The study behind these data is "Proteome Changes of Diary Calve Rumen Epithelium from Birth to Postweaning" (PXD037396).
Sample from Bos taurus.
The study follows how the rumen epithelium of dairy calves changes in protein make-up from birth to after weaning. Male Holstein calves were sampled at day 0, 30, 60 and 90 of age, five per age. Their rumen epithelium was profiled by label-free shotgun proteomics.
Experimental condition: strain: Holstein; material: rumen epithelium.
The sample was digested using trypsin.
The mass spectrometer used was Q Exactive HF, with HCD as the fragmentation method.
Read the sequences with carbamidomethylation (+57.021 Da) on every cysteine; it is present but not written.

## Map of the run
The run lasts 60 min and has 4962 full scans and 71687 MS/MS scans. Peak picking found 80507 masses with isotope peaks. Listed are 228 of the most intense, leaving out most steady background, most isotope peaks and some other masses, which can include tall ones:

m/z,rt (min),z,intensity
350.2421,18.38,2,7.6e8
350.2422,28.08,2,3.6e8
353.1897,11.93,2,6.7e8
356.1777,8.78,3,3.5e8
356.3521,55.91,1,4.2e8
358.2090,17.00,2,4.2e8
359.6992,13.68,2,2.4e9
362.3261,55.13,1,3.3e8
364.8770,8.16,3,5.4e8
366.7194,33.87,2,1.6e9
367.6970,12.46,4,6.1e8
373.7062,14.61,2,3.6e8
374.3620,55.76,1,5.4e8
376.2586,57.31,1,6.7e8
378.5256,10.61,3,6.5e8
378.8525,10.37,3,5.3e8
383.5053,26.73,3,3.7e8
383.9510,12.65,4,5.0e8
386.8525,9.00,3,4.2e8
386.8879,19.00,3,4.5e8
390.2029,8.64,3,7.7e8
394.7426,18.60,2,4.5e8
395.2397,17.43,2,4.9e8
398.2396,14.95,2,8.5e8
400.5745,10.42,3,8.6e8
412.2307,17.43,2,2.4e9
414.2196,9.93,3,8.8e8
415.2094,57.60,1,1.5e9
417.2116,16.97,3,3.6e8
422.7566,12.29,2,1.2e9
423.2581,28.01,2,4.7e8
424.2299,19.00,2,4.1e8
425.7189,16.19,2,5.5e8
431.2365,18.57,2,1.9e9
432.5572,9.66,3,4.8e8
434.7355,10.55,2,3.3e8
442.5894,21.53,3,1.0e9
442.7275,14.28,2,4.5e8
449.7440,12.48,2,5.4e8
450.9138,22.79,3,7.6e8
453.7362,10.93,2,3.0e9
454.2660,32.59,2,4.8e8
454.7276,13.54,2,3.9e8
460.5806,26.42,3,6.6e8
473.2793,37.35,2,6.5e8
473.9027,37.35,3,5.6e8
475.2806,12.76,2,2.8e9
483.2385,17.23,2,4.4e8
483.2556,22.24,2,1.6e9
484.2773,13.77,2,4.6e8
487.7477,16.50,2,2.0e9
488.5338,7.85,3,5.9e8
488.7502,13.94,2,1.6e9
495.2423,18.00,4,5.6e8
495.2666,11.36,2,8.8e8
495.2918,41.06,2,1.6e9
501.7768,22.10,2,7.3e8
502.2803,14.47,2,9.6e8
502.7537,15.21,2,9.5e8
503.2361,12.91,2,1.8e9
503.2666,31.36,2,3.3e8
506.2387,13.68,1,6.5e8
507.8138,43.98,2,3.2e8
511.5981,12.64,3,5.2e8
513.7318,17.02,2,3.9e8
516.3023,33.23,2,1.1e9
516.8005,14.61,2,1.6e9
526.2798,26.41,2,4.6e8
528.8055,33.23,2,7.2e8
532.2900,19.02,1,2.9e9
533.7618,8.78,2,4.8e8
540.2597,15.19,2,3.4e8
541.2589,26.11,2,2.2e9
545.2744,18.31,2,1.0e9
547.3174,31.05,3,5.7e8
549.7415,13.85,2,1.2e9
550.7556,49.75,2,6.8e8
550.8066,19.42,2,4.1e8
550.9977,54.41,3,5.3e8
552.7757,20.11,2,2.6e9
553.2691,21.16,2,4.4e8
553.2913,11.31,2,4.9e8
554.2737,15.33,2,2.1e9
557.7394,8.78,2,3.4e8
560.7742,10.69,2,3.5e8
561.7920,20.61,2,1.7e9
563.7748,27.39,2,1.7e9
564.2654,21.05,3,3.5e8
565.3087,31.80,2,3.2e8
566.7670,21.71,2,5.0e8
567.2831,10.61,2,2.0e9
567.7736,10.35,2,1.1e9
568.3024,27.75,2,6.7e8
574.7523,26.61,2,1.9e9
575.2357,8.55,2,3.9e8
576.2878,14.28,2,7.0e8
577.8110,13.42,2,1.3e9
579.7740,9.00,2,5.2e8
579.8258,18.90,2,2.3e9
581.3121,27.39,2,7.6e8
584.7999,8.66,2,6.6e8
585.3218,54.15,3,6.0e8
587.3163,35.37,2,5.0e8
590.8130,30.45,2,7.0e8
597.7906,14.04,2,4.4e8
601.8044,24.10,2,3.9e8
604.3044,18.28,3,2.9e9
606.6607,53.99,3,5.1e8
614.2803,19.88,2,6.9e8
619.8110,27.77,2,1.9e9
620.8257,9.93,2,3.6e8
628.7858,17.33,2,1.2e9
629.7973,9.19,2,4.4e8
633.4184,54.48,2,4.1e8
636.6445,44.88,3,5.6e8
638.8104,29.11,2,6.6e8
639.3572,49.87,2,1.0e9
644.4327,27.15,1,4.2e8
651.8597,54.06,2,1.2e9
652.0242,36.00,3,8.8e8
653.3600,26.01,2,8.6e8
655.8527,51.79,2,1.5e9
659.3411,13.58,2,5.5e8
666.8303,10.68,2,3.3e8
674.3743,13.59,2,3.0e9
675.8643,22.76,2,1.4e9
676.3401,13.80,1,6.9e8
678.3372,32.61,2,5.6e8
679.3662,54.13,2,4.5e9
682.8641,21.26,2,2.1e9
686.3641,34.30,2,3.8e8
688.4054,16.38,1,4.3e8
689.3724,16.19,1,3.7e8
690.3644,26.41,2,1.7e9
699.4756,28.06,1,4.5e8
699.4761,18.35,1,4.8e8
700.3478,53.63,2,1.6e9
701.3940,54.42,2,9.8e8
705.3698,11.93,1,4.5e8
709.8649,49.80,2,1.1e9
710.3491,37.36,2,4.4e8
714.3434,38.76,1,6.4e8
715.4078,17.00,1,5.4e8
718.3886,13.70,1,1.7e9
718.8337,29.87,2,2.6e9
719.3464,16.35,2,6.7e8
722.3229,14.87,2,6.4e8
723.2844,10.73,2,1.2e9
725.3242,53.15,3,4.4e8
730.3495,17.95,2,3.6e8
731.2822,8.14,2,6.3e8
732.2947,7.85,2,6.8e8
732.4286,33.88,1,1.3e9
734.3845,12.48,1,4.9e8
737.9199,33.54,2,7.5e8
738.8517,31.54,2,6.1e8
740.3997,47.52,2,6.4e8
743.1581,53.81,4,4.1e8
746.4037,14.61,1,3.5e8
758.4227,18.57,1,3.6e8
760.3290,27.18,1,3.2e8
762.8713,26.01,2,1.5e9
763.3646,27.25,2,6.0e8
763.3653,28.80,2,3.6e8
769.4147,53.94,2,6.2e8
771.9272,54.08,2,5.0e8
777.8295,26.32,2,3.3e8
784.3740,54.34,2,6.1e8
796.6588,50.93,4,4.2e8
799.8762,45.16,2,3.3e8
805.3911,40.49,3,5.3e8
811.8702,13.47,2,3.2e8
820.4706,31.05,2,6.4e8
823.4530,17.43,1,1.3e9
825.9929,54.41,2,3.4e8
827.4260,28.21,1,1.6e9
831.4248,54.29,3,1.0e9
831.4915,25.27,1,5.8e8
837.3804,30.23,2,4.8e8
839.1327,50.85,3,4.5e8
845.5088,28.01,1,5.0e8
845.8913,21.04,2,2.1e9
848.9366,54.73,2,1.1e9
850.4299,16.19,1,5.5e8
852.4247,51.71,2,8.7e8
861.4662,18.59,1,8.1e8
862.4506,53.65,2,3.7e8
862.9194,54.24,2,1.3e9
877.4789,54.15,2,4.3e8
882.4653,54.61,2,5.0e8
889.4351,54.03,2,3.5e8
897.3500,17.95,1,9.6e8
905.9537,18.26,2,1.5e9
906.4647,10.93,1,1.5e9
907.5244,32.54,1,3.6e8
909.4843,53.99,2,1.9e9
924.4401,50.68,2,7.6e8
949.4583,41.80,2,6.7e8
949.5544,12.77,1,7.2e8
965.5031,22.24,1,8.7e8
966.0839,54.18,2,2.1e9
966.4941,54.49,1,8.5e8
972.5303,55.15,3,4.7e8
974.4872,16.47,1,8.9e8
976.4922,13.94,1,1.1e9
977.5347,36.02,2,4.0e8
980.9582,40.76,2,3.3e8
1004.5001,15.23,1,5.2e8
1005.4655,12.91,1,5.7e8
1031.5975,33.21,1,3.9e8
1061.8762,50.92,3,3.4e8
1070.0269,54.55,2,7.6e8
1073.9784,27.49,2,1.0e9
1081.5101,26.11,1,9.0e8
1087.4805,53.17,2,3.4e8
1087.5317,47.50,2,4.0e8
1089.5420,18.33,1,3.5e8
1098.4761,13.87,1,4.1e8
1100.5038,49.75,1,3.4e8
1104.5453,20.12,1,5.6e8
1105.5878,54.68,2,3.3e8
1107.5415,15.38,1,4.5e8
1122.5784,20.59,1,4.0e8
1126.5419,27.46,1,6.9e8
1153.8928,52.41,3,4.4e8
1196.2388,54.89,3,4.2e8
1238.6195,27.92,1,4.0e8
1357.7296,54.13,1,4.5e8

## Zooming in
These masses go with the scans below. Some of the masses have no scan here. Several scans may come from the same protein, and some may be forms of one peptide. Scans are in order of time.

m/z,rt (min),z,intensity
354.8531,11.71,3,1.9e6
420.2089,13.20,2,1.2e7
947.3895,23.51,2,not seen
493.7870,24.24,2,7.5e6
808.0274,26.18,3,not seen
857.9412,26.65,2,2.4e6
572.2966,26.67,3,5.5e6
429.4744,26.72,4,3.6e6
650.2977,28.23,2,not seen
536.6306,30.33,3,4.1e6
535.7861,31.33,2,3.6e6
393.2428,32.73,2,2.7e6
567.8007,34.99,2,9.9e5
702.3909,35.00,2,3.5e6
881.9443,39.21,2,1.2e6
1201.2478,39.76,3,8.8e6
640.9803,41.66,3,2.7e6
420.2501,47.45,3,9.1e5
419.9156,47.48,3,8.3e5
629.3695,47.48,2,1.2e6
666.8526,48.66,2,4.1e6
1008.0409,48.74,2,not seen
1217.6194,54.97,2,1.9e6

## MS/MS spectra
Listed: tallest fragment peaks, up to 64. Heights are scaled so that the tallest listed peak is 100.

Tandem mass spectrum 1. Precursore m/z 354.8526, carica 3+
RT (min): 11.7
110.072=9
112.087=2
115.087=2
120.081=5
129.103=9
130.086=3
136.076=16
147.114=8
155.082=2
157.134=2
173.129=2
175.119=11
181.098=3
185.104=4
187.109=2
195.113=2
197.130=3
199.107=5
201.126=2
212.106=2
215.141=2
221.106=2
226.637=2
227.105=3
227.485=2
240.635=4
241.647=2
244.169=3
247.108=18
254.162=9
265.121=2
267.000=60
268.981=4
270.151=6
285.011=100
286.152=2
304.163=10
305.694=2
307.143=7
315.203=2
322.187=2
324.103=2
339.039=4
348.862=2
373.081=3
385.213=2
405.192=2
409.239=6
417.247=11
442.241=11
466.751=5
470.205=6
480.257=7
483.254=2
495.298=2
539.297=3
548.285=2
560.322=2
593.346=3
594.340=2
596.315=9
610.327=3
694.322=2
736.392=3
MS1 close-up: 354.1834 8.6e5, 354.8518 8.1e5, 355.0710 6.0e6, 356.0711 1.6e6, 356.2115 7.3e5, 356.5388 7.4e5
Marked peaks: 147.114 y1 +K; 307.143 y2 +C; 470.205 y3 +Y; 405.192 y6^2+ +PEL; 483.254 y7^2+ +R; 254.162 b2 +PR; 480.257 b4 +PE; 240.635 b4^2+; 593.346 b5 +L; 129.103 y1-H2O; 130.086 y1-NH3; 694.322 y5-H2O; 112.087 imm R-NH3; 136.076 imm Y
Candidate: PRPELYCK (confidence 0.85); other (confidence 0.15)
From: Laminin subunit alpha-3 (LAMA3, A0AAA9RWY8)

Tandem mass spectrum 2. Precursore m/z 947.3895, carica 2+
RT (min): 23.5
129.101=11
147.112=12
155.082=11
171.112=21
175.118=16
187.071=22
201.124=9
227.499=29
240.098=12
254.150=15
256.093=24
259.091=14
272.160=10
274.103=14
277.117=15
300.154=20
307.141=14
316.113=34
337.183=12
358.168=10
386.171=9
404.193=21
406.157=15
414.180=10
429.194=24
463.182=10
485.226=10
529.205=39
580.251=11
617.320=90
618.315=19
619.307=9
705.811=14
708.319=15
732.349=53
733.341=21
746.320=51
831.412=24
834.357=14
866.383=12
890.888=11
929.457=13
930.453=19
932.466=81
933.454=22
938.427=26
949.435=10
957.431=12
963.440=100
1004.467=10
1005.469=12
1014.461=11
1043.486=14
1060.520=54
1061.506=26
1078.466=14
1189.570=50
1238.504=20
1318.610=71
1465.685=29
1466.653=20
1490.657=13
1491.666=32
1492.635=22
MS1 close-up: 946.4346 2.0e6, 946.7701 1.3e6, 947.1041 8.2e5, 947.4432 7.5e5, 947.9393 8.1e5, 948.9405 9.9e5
Marked peaks: 147.112 y1 +K; 307.141 y2 +C; 580.251 y4 +CL; 708.319 y6 +GA; 866.383 y8 +GT; 963.440 y9 +P; 1078.466 y10 +D; 1238.504 y11 +C; 1491.666 y14 +PGV; 746.320 y14^2+; 274.103 b3 +DGT; 129.101 y1-H2O; 256.093 b3-H2O; 254.150 internal-PGV; 414.180 internal-PGVC; 529.205 internal-PGVCD
Candidate: DGTEPGVCDPGTGACLCK (confidence 0.99)
From: Laminin subunit alpha-3 (LAMA3, A0AAA9RWY8)

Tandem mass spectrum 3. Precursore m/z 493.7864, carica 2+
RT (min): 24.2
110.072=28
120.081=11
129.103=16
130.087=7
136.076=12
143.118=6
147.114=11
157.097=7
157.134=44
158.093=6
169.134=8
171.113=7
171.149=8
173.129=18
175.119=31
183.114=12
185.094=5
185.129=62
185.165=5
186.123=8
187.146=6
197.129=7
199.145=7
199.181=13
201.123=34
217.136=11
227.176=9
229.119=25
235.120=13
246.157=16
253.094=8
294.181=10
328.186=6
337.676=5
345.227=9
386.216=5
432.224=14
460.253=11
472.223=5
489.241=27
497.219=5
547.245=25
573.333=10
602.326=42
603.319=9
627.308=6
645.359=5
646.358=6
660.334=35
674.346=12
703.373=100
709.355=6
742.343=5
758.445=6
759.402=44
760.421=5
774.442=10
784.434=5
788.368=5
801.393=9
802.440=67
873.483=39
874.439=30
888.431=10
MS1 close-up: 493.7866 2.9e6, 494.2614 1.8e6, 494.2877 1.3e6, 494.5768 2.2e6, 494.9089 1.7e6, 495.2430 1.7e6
Marked peaks: 175.119 y1 +R; 246.157 y2 +A; 489.241 y4 +NE; 602.326 y5 +L; 703.373 y6 +T; 802.440 y7 +V; 873.483 y8 +A; 185.129 b2 +LA; 158.093 y1-NH3; 784.434 y7-H2O; 157.134 a2; 143.118 internal-AV-CO; 171.113 internal-AV; 173.129 internal-VT-CO; 183.114 internal-VT-H2O; 201.123 internal-VT
Candidate: LAVTLNEAR (confidence 0.99)
From: Laminin subunit alpha-3 (LAMA3, A0AAA9RWY8)

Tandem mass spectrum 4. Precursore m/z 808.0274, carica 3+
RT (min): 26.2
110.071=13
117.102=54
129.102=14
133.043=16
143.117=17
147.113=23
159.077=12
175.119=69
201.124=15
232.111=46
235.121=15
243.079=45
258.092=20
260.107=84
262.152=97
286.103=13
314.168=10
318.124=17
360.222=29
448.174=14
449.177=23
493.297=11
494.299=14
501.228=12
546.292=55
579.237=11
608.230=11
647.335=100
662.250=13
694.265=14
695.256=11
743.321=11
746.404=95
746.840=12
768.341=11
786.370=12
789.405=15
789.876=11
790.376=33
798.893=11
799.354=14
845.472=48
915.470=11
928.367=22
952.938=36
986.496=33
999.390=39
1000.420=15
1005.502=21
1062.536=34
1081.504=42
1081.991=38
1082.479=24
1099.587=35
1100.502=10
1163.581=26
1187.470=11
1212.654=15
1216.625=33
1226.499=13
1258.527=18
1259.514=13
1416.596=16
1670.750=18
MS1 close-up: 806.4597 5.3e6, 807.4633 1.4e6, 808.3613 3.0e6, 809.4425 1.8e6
Marked peaks: 147.113 y1 +K; 360.222 y3 +NV; 546.292 y5 +GE; 647.335 y6 +T; 746.404 y7 +V; 845.472 y8 +V; 1005.502 y9 +C; 1062.536 y10 +G; 1163.581 y11 +T; 1670.750 y16; 952.938 y18^2+ +PH; 1081.504 y20^2+ +PC; 260.107 b2 +VC; 1187.470 b10; 129.102 y1-H2O; 232.111 a2; 159.077 internal-TG; 201.124 internal-VT; 235.121 internal-PH; 258.092 internal-CP; 579.237 internal-PCPHS; 694.265 internal-PCPHSD; 110.071 imm H; 133.043 imm C(cam)
Candidate: VCPCPHSDSFATGCVVTGENVK via the M+1 peak (confidence 0.99)
From: Laminin subunit alpha-3 (LAMA3, A0AAA9RWY8)

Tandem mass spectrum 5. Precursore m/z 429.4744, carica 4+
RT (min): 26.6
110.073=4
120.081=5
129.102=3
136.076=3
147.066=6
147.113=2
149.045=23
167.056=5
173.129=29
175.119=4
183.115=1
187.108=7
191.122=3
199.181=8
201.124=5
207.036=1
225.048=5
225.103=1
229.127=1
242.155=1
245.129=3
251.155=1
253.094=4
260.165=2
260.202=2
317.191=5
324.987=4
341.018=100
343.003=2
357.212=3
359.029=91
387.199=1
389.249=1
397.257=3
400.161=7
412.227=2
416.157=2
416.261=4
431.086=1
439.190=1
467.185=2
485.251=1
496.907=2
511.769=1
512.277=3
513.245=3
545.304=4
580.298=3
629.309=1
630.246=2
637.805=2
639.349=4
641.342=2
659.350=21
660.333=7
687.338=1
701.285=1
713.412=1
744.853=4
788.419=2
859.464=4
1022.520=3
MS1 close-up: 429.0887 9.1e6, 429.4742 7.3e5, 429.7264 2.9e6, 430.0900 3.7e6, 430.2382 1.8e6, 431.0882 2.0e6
Marked peaks: 175.119 y1 +R; 317.191 y3 +AA; 416.261 y4 +V; 545.304 y5 +E; 660.333 y6 +D; 788.419 y7 +K; 859.464 y8 +A; 1022.520 y9 +Y; 511.769 y9^2+; 580.298 y10^2+ +H; 387.199 y10^3+; 637.805 y11^2+ +D; 687.338 y12^2+ +V; 744.853 y13^2+ +D; 496.907 y13^3+; 229.127 y2-NH3; 199.181 a2; 110.073 imm H; 136.076 imm Y
Candidate: LIDVDHYAKDEVAAR (confidence 0.99)
From: Spectrin alpha chain, non-erythrocytic 1 (SPTAN1, E1BFB0)

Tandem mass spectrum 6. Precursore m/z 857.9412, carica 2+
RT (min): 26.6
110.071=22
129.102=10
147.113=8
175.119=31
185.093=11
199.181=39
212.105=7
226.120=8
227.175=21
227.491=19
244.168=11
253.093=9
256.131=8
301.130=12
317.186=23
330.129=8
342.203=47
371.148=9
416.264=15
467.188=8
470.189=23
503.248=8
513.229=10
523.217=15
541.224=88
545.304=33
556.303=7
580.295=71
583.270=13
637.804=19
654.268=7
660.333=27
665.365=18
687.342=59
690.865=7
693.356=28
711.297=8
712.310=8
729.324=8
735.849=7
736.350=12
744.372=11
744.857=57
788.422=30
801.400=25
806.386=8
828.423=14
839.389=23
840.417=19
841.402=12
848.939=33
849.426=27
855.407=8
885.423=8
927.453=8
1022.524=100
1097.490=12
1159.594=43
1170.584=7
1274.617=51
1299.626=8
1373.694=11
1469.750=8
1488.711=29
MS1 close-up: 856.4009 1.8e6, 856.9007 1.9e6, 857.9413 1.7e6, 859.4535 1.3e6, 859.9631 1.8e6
The same neutral mass as scan 5, in a different charge state and at about the same time. The peaks in common include scan 5's y5, y6, y7, y9, y10^2+, y11^2+, y12^2+ and y13^2+.
Marked peaks: 175.119 y1 +R; 416.264 y4 +VAA; 545.304 y5 +E; 660.333 y6 +D; 788.422 y7 +K; 1022.524 y9 +YA; 1159.594 y10 +H; 580.295 y10^2+; 1274.617 y11 +D; 637.804 y11^2+; 1373.694 y12 +V; 687.342 y12^2+; 1488.711 y13 +D; 744.857 y13^2+; 801.400 y14^2+ +I; 227.175 b2 +LI; 342.203 b3 +D; 556.303 b5 +VD; 693.356 b6 +H; 927.453 b8 +YA; 1170.584 b10 +KD; 1299.626 b11 +E; 1469.750 b13 +VA; 503.248 y9-NH3^2+; 735.849 y13-H2O^2+; 736.350 y13-NH3^2+; 199.181 a2; 665.365 a6; 848.939 precursor-H2O^2+; 849.426 precursor-NH3^2+; 253.093 internal-DH; 301.130 internal-HY; 330.129 internal-DVD; 467.188 internal-DVDH; 110.071 imm H
Candidate: LIDVDHYAKDEVAAR (confidence 0.99)
From: Spectrin alpha chain, non-erythrocytic 1 (SPTAN1, E1BFB0)

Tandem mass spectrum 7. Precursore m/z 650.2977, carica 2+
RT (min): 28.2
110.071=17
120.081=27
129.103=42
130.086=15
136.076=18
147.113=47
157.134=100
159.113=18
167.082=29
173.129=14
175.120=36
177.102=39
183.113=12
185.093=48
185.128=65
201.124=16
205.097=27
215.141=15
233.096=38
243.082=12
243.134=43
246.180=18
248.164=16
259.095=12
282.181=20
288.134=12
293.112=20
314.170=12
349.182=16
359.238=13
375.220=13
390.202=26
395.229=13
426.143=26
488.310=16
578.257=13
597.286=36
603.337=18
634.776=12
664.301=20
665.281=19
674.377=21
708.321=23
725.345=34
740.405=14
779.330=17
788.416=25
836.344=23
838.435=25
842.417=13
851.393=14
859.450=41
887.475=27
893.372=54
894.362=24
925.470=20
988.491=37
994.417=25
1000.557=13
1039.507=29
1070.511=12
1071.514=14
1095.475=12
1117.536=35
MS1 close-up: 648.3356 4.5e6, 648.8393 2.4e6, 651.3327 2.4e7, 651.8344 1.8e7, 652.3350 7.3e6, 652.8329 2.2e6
Marked peaks: 147.113 y1 +K; 248.164 y2 +T; 395.229 y3 +F; 597.286 y5 +SD; 725.345 y6 +Q; 838.435 y7 +L; 925.470 y8 +S; 1039.507 y9 +N; 129.103 y1-H2O; 130.086 y1-NH3; 708.321 y6-NH3; 243.082 b2-H2O; 233.096 a2; 120.081 imm F
Candidate: EMNSLQSDFTK (confidence 0.99)
From: Laminin subunit alpha-3 (LAMA3, A0AAA9RWY8)

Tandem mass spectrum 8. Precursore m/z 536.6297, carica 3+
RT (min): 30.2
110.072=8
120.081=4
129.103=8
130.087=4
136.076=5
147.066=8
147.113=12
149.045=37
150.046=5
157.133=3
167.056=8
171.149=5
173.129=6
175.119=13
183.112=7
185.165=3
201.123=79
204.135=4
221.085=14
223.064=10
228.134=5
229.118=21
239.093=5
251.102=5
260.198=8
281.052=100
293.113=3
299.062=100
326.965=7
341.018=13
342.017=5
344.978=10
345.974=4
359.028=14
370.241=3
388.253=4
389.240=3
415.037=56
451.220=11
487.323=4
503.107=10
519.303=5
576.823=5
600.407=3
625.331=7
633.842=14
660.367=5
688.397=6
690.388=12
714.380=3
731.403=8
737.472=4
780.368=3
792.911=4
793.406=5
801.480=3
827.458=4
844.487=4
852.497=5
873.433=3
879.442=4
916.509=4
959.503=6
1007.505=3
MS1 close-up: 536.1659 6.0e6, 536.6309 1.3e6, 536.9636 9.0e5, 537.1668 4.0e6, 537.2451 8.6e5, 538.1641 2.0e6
Marked peaks: 147.113 y1 +K; 260.198 y2 +I; 388.253 y3 +Q; 487.323 y4 +V; 600.407 y5 +L; 737.472 y6 +H; 852.497 y7 +D; 519.303 y9^2+ +GK; 576.823 y10^2+ +D; 633.842 y11^2+ +N; 690.388 y12^2+ +I; 229.118 b2 +DI; 731.403 b13^2+; 129.103 y1-H2O; 130.087 y1-NH3; 625.331 y11-NH3^2+; 201.123 a2; 110.072 imm H
Candidate: DIINDGKDHLVQIK (confidence 0.99)
From: Laminin subunit alpha-3 (LAMA3, A0AAA9RWY8)

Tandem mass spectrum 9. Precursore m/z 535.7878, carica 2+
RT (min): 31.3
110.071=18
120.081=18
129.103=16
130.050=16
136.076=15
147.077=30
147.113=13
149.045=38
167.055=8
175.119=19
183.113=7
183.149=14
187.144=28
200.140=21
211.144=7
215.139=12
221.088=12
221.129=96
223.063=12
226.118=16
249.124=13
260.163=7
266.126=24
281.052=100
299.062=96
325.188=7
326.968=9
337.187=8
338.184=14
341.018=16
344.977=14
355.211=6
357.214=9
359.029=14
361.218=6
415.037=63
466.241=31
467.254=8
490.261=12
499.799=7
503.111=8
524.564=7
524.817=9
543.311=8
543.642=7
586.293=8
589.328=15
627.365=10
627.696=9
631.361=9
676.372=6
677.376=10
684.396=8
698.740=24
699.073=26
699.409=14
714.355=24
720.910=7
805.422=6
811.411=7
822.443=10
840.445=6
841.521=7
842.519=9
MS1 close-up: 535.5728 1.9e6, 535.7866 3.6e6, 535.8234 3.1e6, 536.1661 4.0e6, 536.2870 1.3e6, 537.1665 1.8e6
Marked peaks: 147.077 y1 +Q; 260.163 y2 +L; 357.214 y3 +P; 822.443 y7; 249.124 b2 +TF; 586.293 b5 +SIH; 714.355 b6 +Q; 811.411 b7 +P; 130.050 y1-NH3; 805.422 y7-NH3; 221.129 a2; 338.184 internal-SIH; 466.241 internal-SIHQ; 110.071 imm H; 120.081 imm F
Candidate: TFSIHQPLQ (confidence 0.65); other (confidence 0.35)
From: Laminin subunit alpha-3 (LAMA3, A0AAA9RWY8), if the peptide is right

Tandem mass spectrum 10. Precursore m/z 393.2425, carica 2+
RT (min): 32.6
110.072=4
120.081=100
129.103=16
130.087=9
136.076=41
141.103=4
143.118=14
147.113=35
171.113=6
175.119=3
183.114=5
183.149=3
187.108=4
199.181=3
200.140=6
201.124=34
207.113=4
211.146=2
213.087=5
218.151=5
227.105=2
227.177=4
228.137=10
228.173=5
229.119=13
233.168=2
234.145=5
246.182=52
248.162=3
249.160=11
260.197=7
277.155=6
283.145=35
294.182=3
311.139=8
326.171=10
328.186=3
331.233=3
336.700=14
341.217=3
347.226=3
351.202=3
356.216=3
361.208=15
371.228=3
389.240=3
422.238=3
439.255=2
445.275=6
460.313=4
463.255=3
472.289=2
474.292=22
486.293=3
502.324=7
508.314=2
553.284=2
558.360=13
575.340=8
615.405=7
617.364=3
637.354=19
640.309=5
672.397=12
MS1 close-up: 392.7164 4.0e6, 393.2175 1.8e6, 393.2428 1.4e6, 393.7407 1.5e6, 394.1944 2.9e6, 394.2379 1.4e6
Marked peaks: 147.113 y1 +K; 234.145 y2 +S; 347.226 y3 +L; 460.313 y4 +L; 575.340 y5 +D; 672.397 y6 +P; 336.700 y6^2+; 211.146 b2 +LP; 326.171 b3 +D; 439.255 b4 +L; 129.103 y1-H2O; 130.087 y1-NH3; 328.186 y6-NH3^2+; 183.149 a2
Candidate: LPDLLSK (confidence 0.99)
From: Laminin subunit alpha-3 (LAMA3, A0AAA9RWY8)

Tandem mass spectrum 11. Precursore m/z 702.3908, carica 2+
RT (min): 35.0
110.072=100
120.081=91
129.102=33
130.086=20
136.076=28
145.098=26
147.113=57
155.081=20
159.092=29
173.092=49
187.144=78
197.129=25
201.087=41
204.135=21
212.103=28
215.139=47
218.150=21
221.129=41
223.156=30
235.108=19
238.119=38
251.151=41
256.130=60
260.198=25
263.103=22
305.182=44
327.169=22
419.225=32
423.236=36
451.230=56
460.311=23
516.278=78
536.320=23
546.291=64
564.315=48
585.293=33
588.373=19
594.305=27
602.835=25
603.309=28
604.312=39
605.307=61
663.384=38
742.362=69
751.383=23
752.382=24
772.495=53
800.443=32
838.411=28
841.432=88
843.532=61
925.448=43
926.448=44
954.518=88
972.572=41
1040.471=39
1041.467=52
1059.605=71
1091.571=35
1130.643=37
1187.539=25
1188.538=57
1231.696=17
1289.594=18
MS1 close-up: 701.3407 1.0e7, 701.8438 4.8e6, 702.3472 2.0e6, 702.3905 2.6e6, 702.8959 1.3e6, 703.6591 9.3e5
Marked peaks: 147.113 y1 +K; 260.198 y2 +I; 460.311 y4 +TV; 588.373 y5 +Q; 772.495 y7 +AL; 843.532 y8 +A; 972.572 y9 +E; 1059.605 y10 +S; 1130.643 y11 +A; 1231.696 y12 +T; 173.092 b2 +AT; 129.102 y1-H2O; 130.086 y1-NH3; 155.081 b2-H2O; 256.130 b3-H2O; 327.169 b4-H2O; 145.098 a2
Candidate: ATTASEAALQTVIK (confidence 0.99)
From: Laminin subunit alpha-3 (LAMA3, A0AAA9RWY8)

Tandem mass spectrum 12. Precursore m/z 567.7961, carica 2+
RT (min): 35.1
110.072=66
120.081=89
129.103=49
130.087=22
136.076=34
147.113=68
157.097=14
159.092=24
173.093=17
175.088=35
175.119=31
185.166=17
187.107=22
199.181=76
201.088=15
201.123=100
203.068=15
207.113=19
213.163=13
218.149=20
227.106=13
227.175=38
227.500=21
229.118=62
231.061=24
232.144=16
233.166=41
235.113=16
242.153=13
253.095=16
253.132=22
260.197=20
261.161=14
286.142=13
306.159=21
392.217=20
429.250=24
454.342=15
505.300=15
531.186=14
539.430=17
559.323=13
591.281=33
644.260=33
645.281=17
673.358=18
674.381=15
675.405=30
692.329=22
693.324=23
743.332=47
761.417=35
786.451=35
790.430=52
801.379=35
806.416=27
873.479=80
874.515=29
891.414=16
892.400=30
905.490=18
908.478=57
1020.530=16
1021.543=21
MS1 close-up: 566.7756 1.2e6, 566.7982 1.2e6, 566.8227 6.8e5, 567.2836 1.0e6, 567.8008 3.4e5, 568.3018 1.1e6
Marked peaks: 147.113 y1 +K; 218.149 y2 +A; 392.217 y4 +SS; 505.300 y5 +I; 675.405 y7 +GI; 790.430 y8 +D; 231.061 b2 +DD; 129.103 y1-H2O; 130.087 y1-NH3; 201.123 y2-NH3; 203.068 a2
Candidate: DDIDGIISSAK via the M+1 peak (confidence 0.90)
From: Laminin subunit alpha-3 (LAMA3, A0AAA9RWY8)

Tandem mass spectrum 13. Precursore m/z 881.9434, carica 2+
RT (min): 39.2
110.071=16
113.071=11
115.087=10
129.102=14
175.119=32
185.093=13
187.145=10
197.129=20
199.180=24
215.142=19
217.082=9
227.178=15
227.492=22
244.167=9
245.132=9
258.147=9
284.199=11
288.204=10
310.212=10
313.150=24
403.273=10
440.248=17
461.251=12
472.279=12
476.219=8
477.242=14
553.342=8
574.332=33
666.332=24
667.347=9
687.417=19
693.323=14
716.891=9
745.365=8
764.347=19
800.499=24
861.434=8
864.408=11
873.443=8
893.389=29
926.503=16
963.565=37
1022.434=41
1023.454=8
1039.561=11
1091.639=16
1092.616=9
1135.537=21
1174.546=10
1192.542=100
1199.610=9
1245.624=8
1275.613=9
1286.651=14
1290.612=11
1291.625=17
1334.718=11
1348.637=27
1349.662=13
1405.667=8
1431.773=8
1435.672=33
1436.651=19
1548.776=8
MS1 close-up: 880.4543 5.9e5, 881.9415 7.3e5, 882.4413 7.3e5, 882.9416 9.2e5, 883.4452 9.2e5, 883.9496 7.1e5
Marked peaks: 175.119 y1 +R; 477.242 y5; 693.323 y7 +SE; 764.347 y8 +A; 893.389 y9 +E; 1022.434 y10 +E; 1135.537 y11 +L; 1192.542 y12 +G; 1291.625 y13 +V; 1348.637 y14 +G; 1435.672 y15 +S; 1548.776 y16 +L; 215.142 b2 +LT; 472.279 b5 +LSG; 1286.651 b13; 1174.546 y12-H2O; 197.129 b2-H2O; 310.212 b3-H2O; 553.342 b6-H2O; 187.145 a2; 873.443 precursor-NH3^2+; 258.147 internal-LSG
Candidate: LTLSGVGLEEASETGSGR (confidence 0.99)
From: Laminin subunit alpha-3 (LAMA3, A0AAA9RWY8)
Another precursor seems to contribute: SEDPDQQYLILNTAR, 2+, precursor 881.93. Ions: 217.082 b2; 461.251 y4; 574.332 y5; 687.417 y6; 800.499 y7; 963.565 y8; 1334.718 y11

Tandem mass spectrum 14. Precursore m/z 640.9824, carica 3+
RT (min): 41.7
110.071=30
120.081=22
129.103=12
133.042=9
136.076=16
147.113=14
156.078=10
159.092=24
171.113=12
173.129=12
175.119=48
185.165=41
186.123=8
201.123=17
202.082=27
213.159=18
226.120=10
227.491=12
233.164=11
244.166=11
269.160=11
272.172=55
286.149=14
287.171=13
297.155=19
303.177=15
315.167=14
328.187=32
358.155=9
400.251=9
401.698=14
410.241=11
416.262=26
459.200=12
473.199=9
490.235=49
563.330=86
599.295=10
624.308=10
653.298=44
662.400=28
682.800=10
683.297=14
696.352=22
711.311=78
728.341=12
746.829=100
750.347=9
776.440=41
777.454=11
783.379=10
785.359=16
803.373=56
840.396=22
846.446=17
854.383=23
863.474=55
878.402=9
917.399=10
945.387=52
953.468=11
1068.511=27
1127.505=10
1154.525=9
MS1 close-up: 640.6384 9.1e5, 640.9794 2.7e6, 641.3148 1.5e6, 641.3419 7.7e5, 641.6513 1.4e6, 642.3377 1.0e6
Marked peaks: 175.119 y1 +R; 303.177 y2 +Q; 416.262 y3 +I; 563.330 y4 +F; 662.400 y5 +V; 776.440 y6 +N; 863.474 y7 +S; 171.113 b2 +LG; 315.167 b4 +GS; 599.295 b6 +HF; 728.341 b7 +E; 785.359 b8 +G; 945.387 b9 +C; 473.199 b9^2+; 286.149 y2-NH3; 846.446 y7-NH3; 297.155 b4-H2O; 1127.505 b11-H2O; 287.171 a4; 917.399 a9; 202.082 internal-GGS; 110.071 imm H; 120.081 imm F; 133.042 imm C(cam)
Candidate: LGGSHFEGCISNVFIQR (confidence 0.99)
From: Laminin subunit alpha-3 (LAMA3, A0AAA9RWY8)

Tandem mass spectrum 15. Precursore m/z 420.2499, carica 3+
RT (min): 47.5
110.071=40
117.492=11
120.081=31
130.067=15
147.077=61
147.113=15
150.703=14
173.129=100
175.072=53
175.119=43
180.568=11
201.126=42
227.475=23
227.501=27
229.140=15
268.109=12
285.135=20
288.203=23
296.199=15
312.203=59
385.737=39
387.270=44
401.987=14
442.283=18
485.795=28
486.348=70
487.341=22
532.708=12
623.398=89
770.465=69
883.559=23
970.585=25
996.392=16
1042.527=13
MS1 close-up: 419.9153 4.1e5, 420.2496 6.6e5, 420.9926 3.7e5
Marked peaks: 175.119 y1 +R; 288.203 y2 +L; 387.270 y3 +V; 623.398 y5 +HV; 312.203 y5^2+; 770.465 y6 +F; 385.737 y6^2+; 883.559 y7 +L; 442.283 y7^2+; 970.585 y8 +S; 485.795 y8^2+; 175.072 b2 +SS; 147.077 a2; 285.135 internal-FH; 110.071 imm H; 120.081 imm F
Candidate: SSLSLFHVVLR via the M+1 peak (confidence 0.99)
From: Laminin subunit alpha-3 (LAMA3, A0AAA9RWY8)

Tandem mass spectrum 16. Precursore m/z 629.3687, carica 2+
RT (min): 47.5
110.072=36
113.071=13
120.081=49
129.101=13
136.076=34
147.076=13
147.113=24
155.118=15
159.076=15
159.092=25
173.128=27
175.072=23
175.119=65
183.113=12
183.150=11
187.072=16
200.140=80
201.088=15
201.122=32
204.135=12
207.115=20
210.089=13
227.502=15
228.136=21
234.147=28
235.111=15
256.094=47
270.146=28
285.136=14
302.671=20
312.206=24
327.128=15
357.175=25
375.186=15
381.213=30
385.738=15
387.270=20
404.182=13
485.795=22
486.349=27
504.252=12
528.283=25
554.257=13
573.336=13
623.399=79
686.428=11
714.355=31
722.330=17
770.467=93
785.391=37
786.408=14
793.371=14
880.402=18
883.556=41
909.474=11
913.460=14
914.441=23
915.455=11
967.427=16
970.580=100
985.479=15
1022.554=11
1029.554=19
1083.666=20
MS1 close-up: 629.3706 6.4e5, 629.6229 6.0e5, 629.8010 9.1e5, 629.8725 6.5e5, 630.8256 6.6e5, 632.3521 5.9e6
Marked peaks: 175.119 y1 +R; 387.270 y3 +VL; 486.349 y4 +V; 623.399 y5 +H; 312.206 y5^2+; 770.467 y6 +F; 385.738 y6^2+; 883.556 y7 +L; 970.580 y8 +S; 485.795 y8^2+; 1083.666 y9 +L; 175.072 b2 +SS; 375.186 b4 +LS; 270.146 b3-H2O; 357.175 b4-H2O; 147.076 a2; 173.128 internal-SL-CO; 183.113 internal-SL-H2O; 201.122 internal-SL; 285.136 internal-FH; 110.072 imm H; 120.081 imm F
Candidate: SSLSLFHVVLR (confidence 0.99)
From: Laminin subunit alpha-3 (LAMA3, A0AAA9RWY8)

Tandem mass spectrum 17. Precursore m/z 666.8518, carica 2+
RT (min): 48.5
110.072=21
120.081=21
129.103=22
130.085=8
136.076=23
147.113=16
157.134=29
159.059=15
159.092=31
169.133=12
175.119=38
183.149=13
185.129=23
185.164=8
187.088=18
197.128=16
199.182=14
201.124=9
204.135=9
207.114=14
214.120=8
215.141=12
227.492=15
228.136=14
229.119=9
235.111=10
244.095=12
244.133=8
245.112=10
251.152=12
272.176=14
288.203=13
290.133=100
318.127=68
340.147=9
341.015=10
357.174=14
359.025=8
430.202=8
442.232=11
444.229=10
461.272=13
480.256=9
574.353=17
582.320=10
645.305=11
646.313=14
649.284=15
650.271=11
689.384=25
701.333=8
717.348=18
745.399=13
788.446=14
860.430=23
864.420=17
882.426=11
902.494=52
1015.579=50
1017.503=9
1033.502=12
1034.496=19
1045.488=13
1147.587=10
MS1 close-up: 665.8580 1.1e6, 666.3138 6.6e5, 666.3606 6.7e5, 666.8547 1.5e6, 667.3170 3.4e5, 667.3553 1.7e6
Marked peaks: 147.113 y1 +K; 461.272 y4 +QSV; 574.353 y5 +I; 689.384 y6 +D; 788.446 y7 +V; 902.494 y8 +N; 1015.579 y9 +I; 318.127 b2 +MW; 129.103 y1-H2O; 130.085 y1-NH3; 290.133 a2; 357.174 internal-DIQ; 442.232 internal-INVD; 159.092 imm W
Candidate: MWINVDIQSVK (confidence 0.99)
From: Laminin subunit alpha-3 (LAMA3, A0AAA9RWY8)

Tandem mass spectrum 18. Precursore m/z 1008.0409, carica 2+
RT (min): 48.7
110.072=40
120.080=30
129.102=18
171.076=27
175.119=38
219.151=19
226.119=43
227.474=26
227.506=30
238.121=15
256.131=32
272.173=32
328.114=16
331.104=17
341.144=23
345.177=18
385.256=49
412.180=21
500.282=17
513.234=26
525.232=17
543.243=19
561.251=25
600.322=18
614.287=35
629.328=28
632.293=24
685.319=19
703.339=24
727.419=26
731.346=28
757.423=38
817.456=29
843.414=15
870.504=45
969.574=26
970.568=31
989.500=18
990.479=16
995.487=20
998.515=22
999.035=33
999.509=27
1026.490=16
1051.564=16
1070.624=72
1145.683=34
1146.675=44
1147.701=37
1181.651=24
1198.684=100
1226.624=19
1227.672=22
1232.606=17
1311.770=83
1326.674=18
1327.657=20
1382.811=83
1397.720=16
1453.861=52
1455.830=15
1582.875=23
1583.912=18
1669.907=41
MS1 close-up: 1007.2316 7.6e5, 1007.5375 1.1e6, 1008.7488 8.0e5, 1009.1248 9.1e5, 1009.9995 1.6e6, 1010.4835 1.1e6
Marked peaks: 175.119 y1 +R; 272.173 y2 +P; 385.256 y3 +L; 500.282 y4 +D; 629.328 y5 +E; 757.423 y6 +K; 870.504 y7 +I; 969.574 y8 +V; 1070.624 y9 +T; 1198.684 y10 +Q; 1311.770 y11 +L; 1382.811 y12 +A; 1453.861 y13 +A; 727.419 y13^2+; 1582.875 y14 +E; 1669.907 y15 +S; 345.177 b4; 561.251 b6 +SE; 632.293 b7 +A; 703.339 b8 +A; 1181.651 y10-NH3; 256.131 b3-H2O; 543.243 b6-H2O; 614.287 b7-H2O; 685.319 b8-H2O; 999.035 precursor-NH3^2+
Candidate: ATTASEAALQTVIKEDLPR via the M+1 peak (confidence 0.99)
From: Laminin subunit alpha-3 (LAMA3, A0AAA9RWY8)

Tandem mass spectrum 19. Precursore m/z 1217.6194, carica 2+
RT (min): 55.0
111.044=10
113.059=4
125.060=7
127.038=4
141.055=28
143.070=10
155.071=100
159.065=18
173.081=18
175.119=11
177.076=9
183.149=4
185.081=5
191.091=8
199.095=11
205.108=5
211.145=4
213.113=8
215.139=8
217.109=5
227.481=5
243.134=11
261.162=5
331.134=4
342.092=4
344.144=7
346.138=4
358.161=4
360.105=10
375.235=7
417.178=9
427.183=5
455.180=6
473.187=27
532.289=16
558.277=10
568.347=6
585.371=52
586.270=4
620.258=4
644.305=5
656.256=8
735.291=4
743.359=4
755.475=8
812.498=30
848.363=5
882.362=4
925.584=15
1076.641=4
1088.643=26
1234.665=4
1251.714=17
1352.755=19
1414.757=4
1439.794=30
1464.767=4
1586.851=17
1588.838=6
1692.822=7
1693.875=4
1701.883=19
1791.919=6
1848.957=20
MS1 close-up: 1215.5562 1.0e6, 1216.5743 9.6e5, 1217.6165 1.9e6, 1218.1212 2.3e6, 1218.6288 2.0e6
Marked peaks: 175.119 y1 +R; 375.235 y3 +SI; 585.371 y5 +PI; 755.475 y7 +GI; 812.498 y8 +G; 925.584 y9 +L; 1088.643 y10 +Y; 1251.714 y11 +Y; 1352.755 y12 +T; 1439.794 y13 +S; 1586.851 y14 +F; 1701.883 y15 +D; 1848.957 y16 +F; 243.134 b2 +IE; 358.161 b3 +D; 473.187 b4 +D; 586.270 b5 +I; 848.363 b7 +FD; 568.347 y5-NH3; 455.180 b4-H2O; 215.139 a2; 558.277 a5; 183.149 internal-IP-CO; 211.145 internal-IP; 342.092 internal-EDD-H2O; 344.144 internal-DDI; 360.105 internal-EDD
Candidate: IEDDIFDFSTYYLGGIPISIR (confidence 0.99)
From: Laminin subunit alpha-3 (LAMA3, A0AAA9RWY8)

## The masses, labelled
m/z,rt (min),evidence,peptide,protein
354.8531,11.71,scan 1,PRPELYCK,LAMA3
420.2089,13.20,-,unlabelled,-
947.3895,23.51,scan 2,DGTEPGVCDPGTGACLCK,LAMA3
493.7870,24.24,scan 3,LAVTLNEAR,LAMA3
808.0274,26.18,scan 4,VCPCPHSDSFATGCVVTGENVK via the M+1 peak,LAMA3
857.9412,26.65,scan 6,LIDVDHYAKDEVAAR,SPTAN1
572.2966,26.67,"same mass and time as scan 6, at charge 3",LIDVDHYAKDEVAAR,SPTAN1
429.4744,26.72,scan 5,LIDVDHYAKDEVAAR,SPTAN1
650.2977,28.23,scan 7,EMNSLQSDFTK,LAMA3
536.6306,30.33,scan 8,DIINDGKDHLVQIK,LAMA3
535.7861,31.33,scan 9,TFSIHQPLQ (uncertain),"LAMA3, if the peptide is right"
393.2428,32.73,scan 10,LPDLLSK,LAMA3
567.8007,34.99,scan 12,DDIDGIISSAK via the M+1 peak,LAMA3
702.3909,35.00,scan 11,ATTASEAALQTVIK,LAMA3
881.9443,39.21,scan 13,LTLSGVGLEEASETGSGR,LAMA3
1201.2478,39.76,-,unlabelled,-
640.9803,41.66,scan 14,LGGSHFEGCISNVFIQR,LAMA3
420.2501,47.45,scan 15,SSLSLFHVVLR via the M+1 peak,LAMA3
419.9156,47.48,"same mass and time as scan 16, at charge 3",SSLSLFHVVLR,LAMA3
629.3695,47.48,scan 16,SSLSLFHVVLR,LAMA3
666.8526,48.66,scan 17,MWINVDIQSVK,LAMA3
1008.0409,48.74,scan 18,ATTASEAALQTVIKEDLPR via the M+1 peak,LAMA3
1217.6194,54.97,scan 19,IEDDIFDFSTYYLGGIPISIR,LAMA3

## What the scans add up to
- Scans 1, 2, 3, 4, 7, 8, 10, 11, 12, 13, 14, 15, 16, 17, 18 and 19: 15 peptides of Laminin subunit alpha-3 (LAMA3, A0AAA9RWY8). These scans cover residues 71-78, 776-786, 1409-1426, 1628-1645, 1732-1753, 2071-2081, 2110-2118, 2195-2213, 2278-2288, 2345-2351, 2671-2684, 2692-2723 and 2886-2902 of its 3334 residues. Scan 9 may belong here too.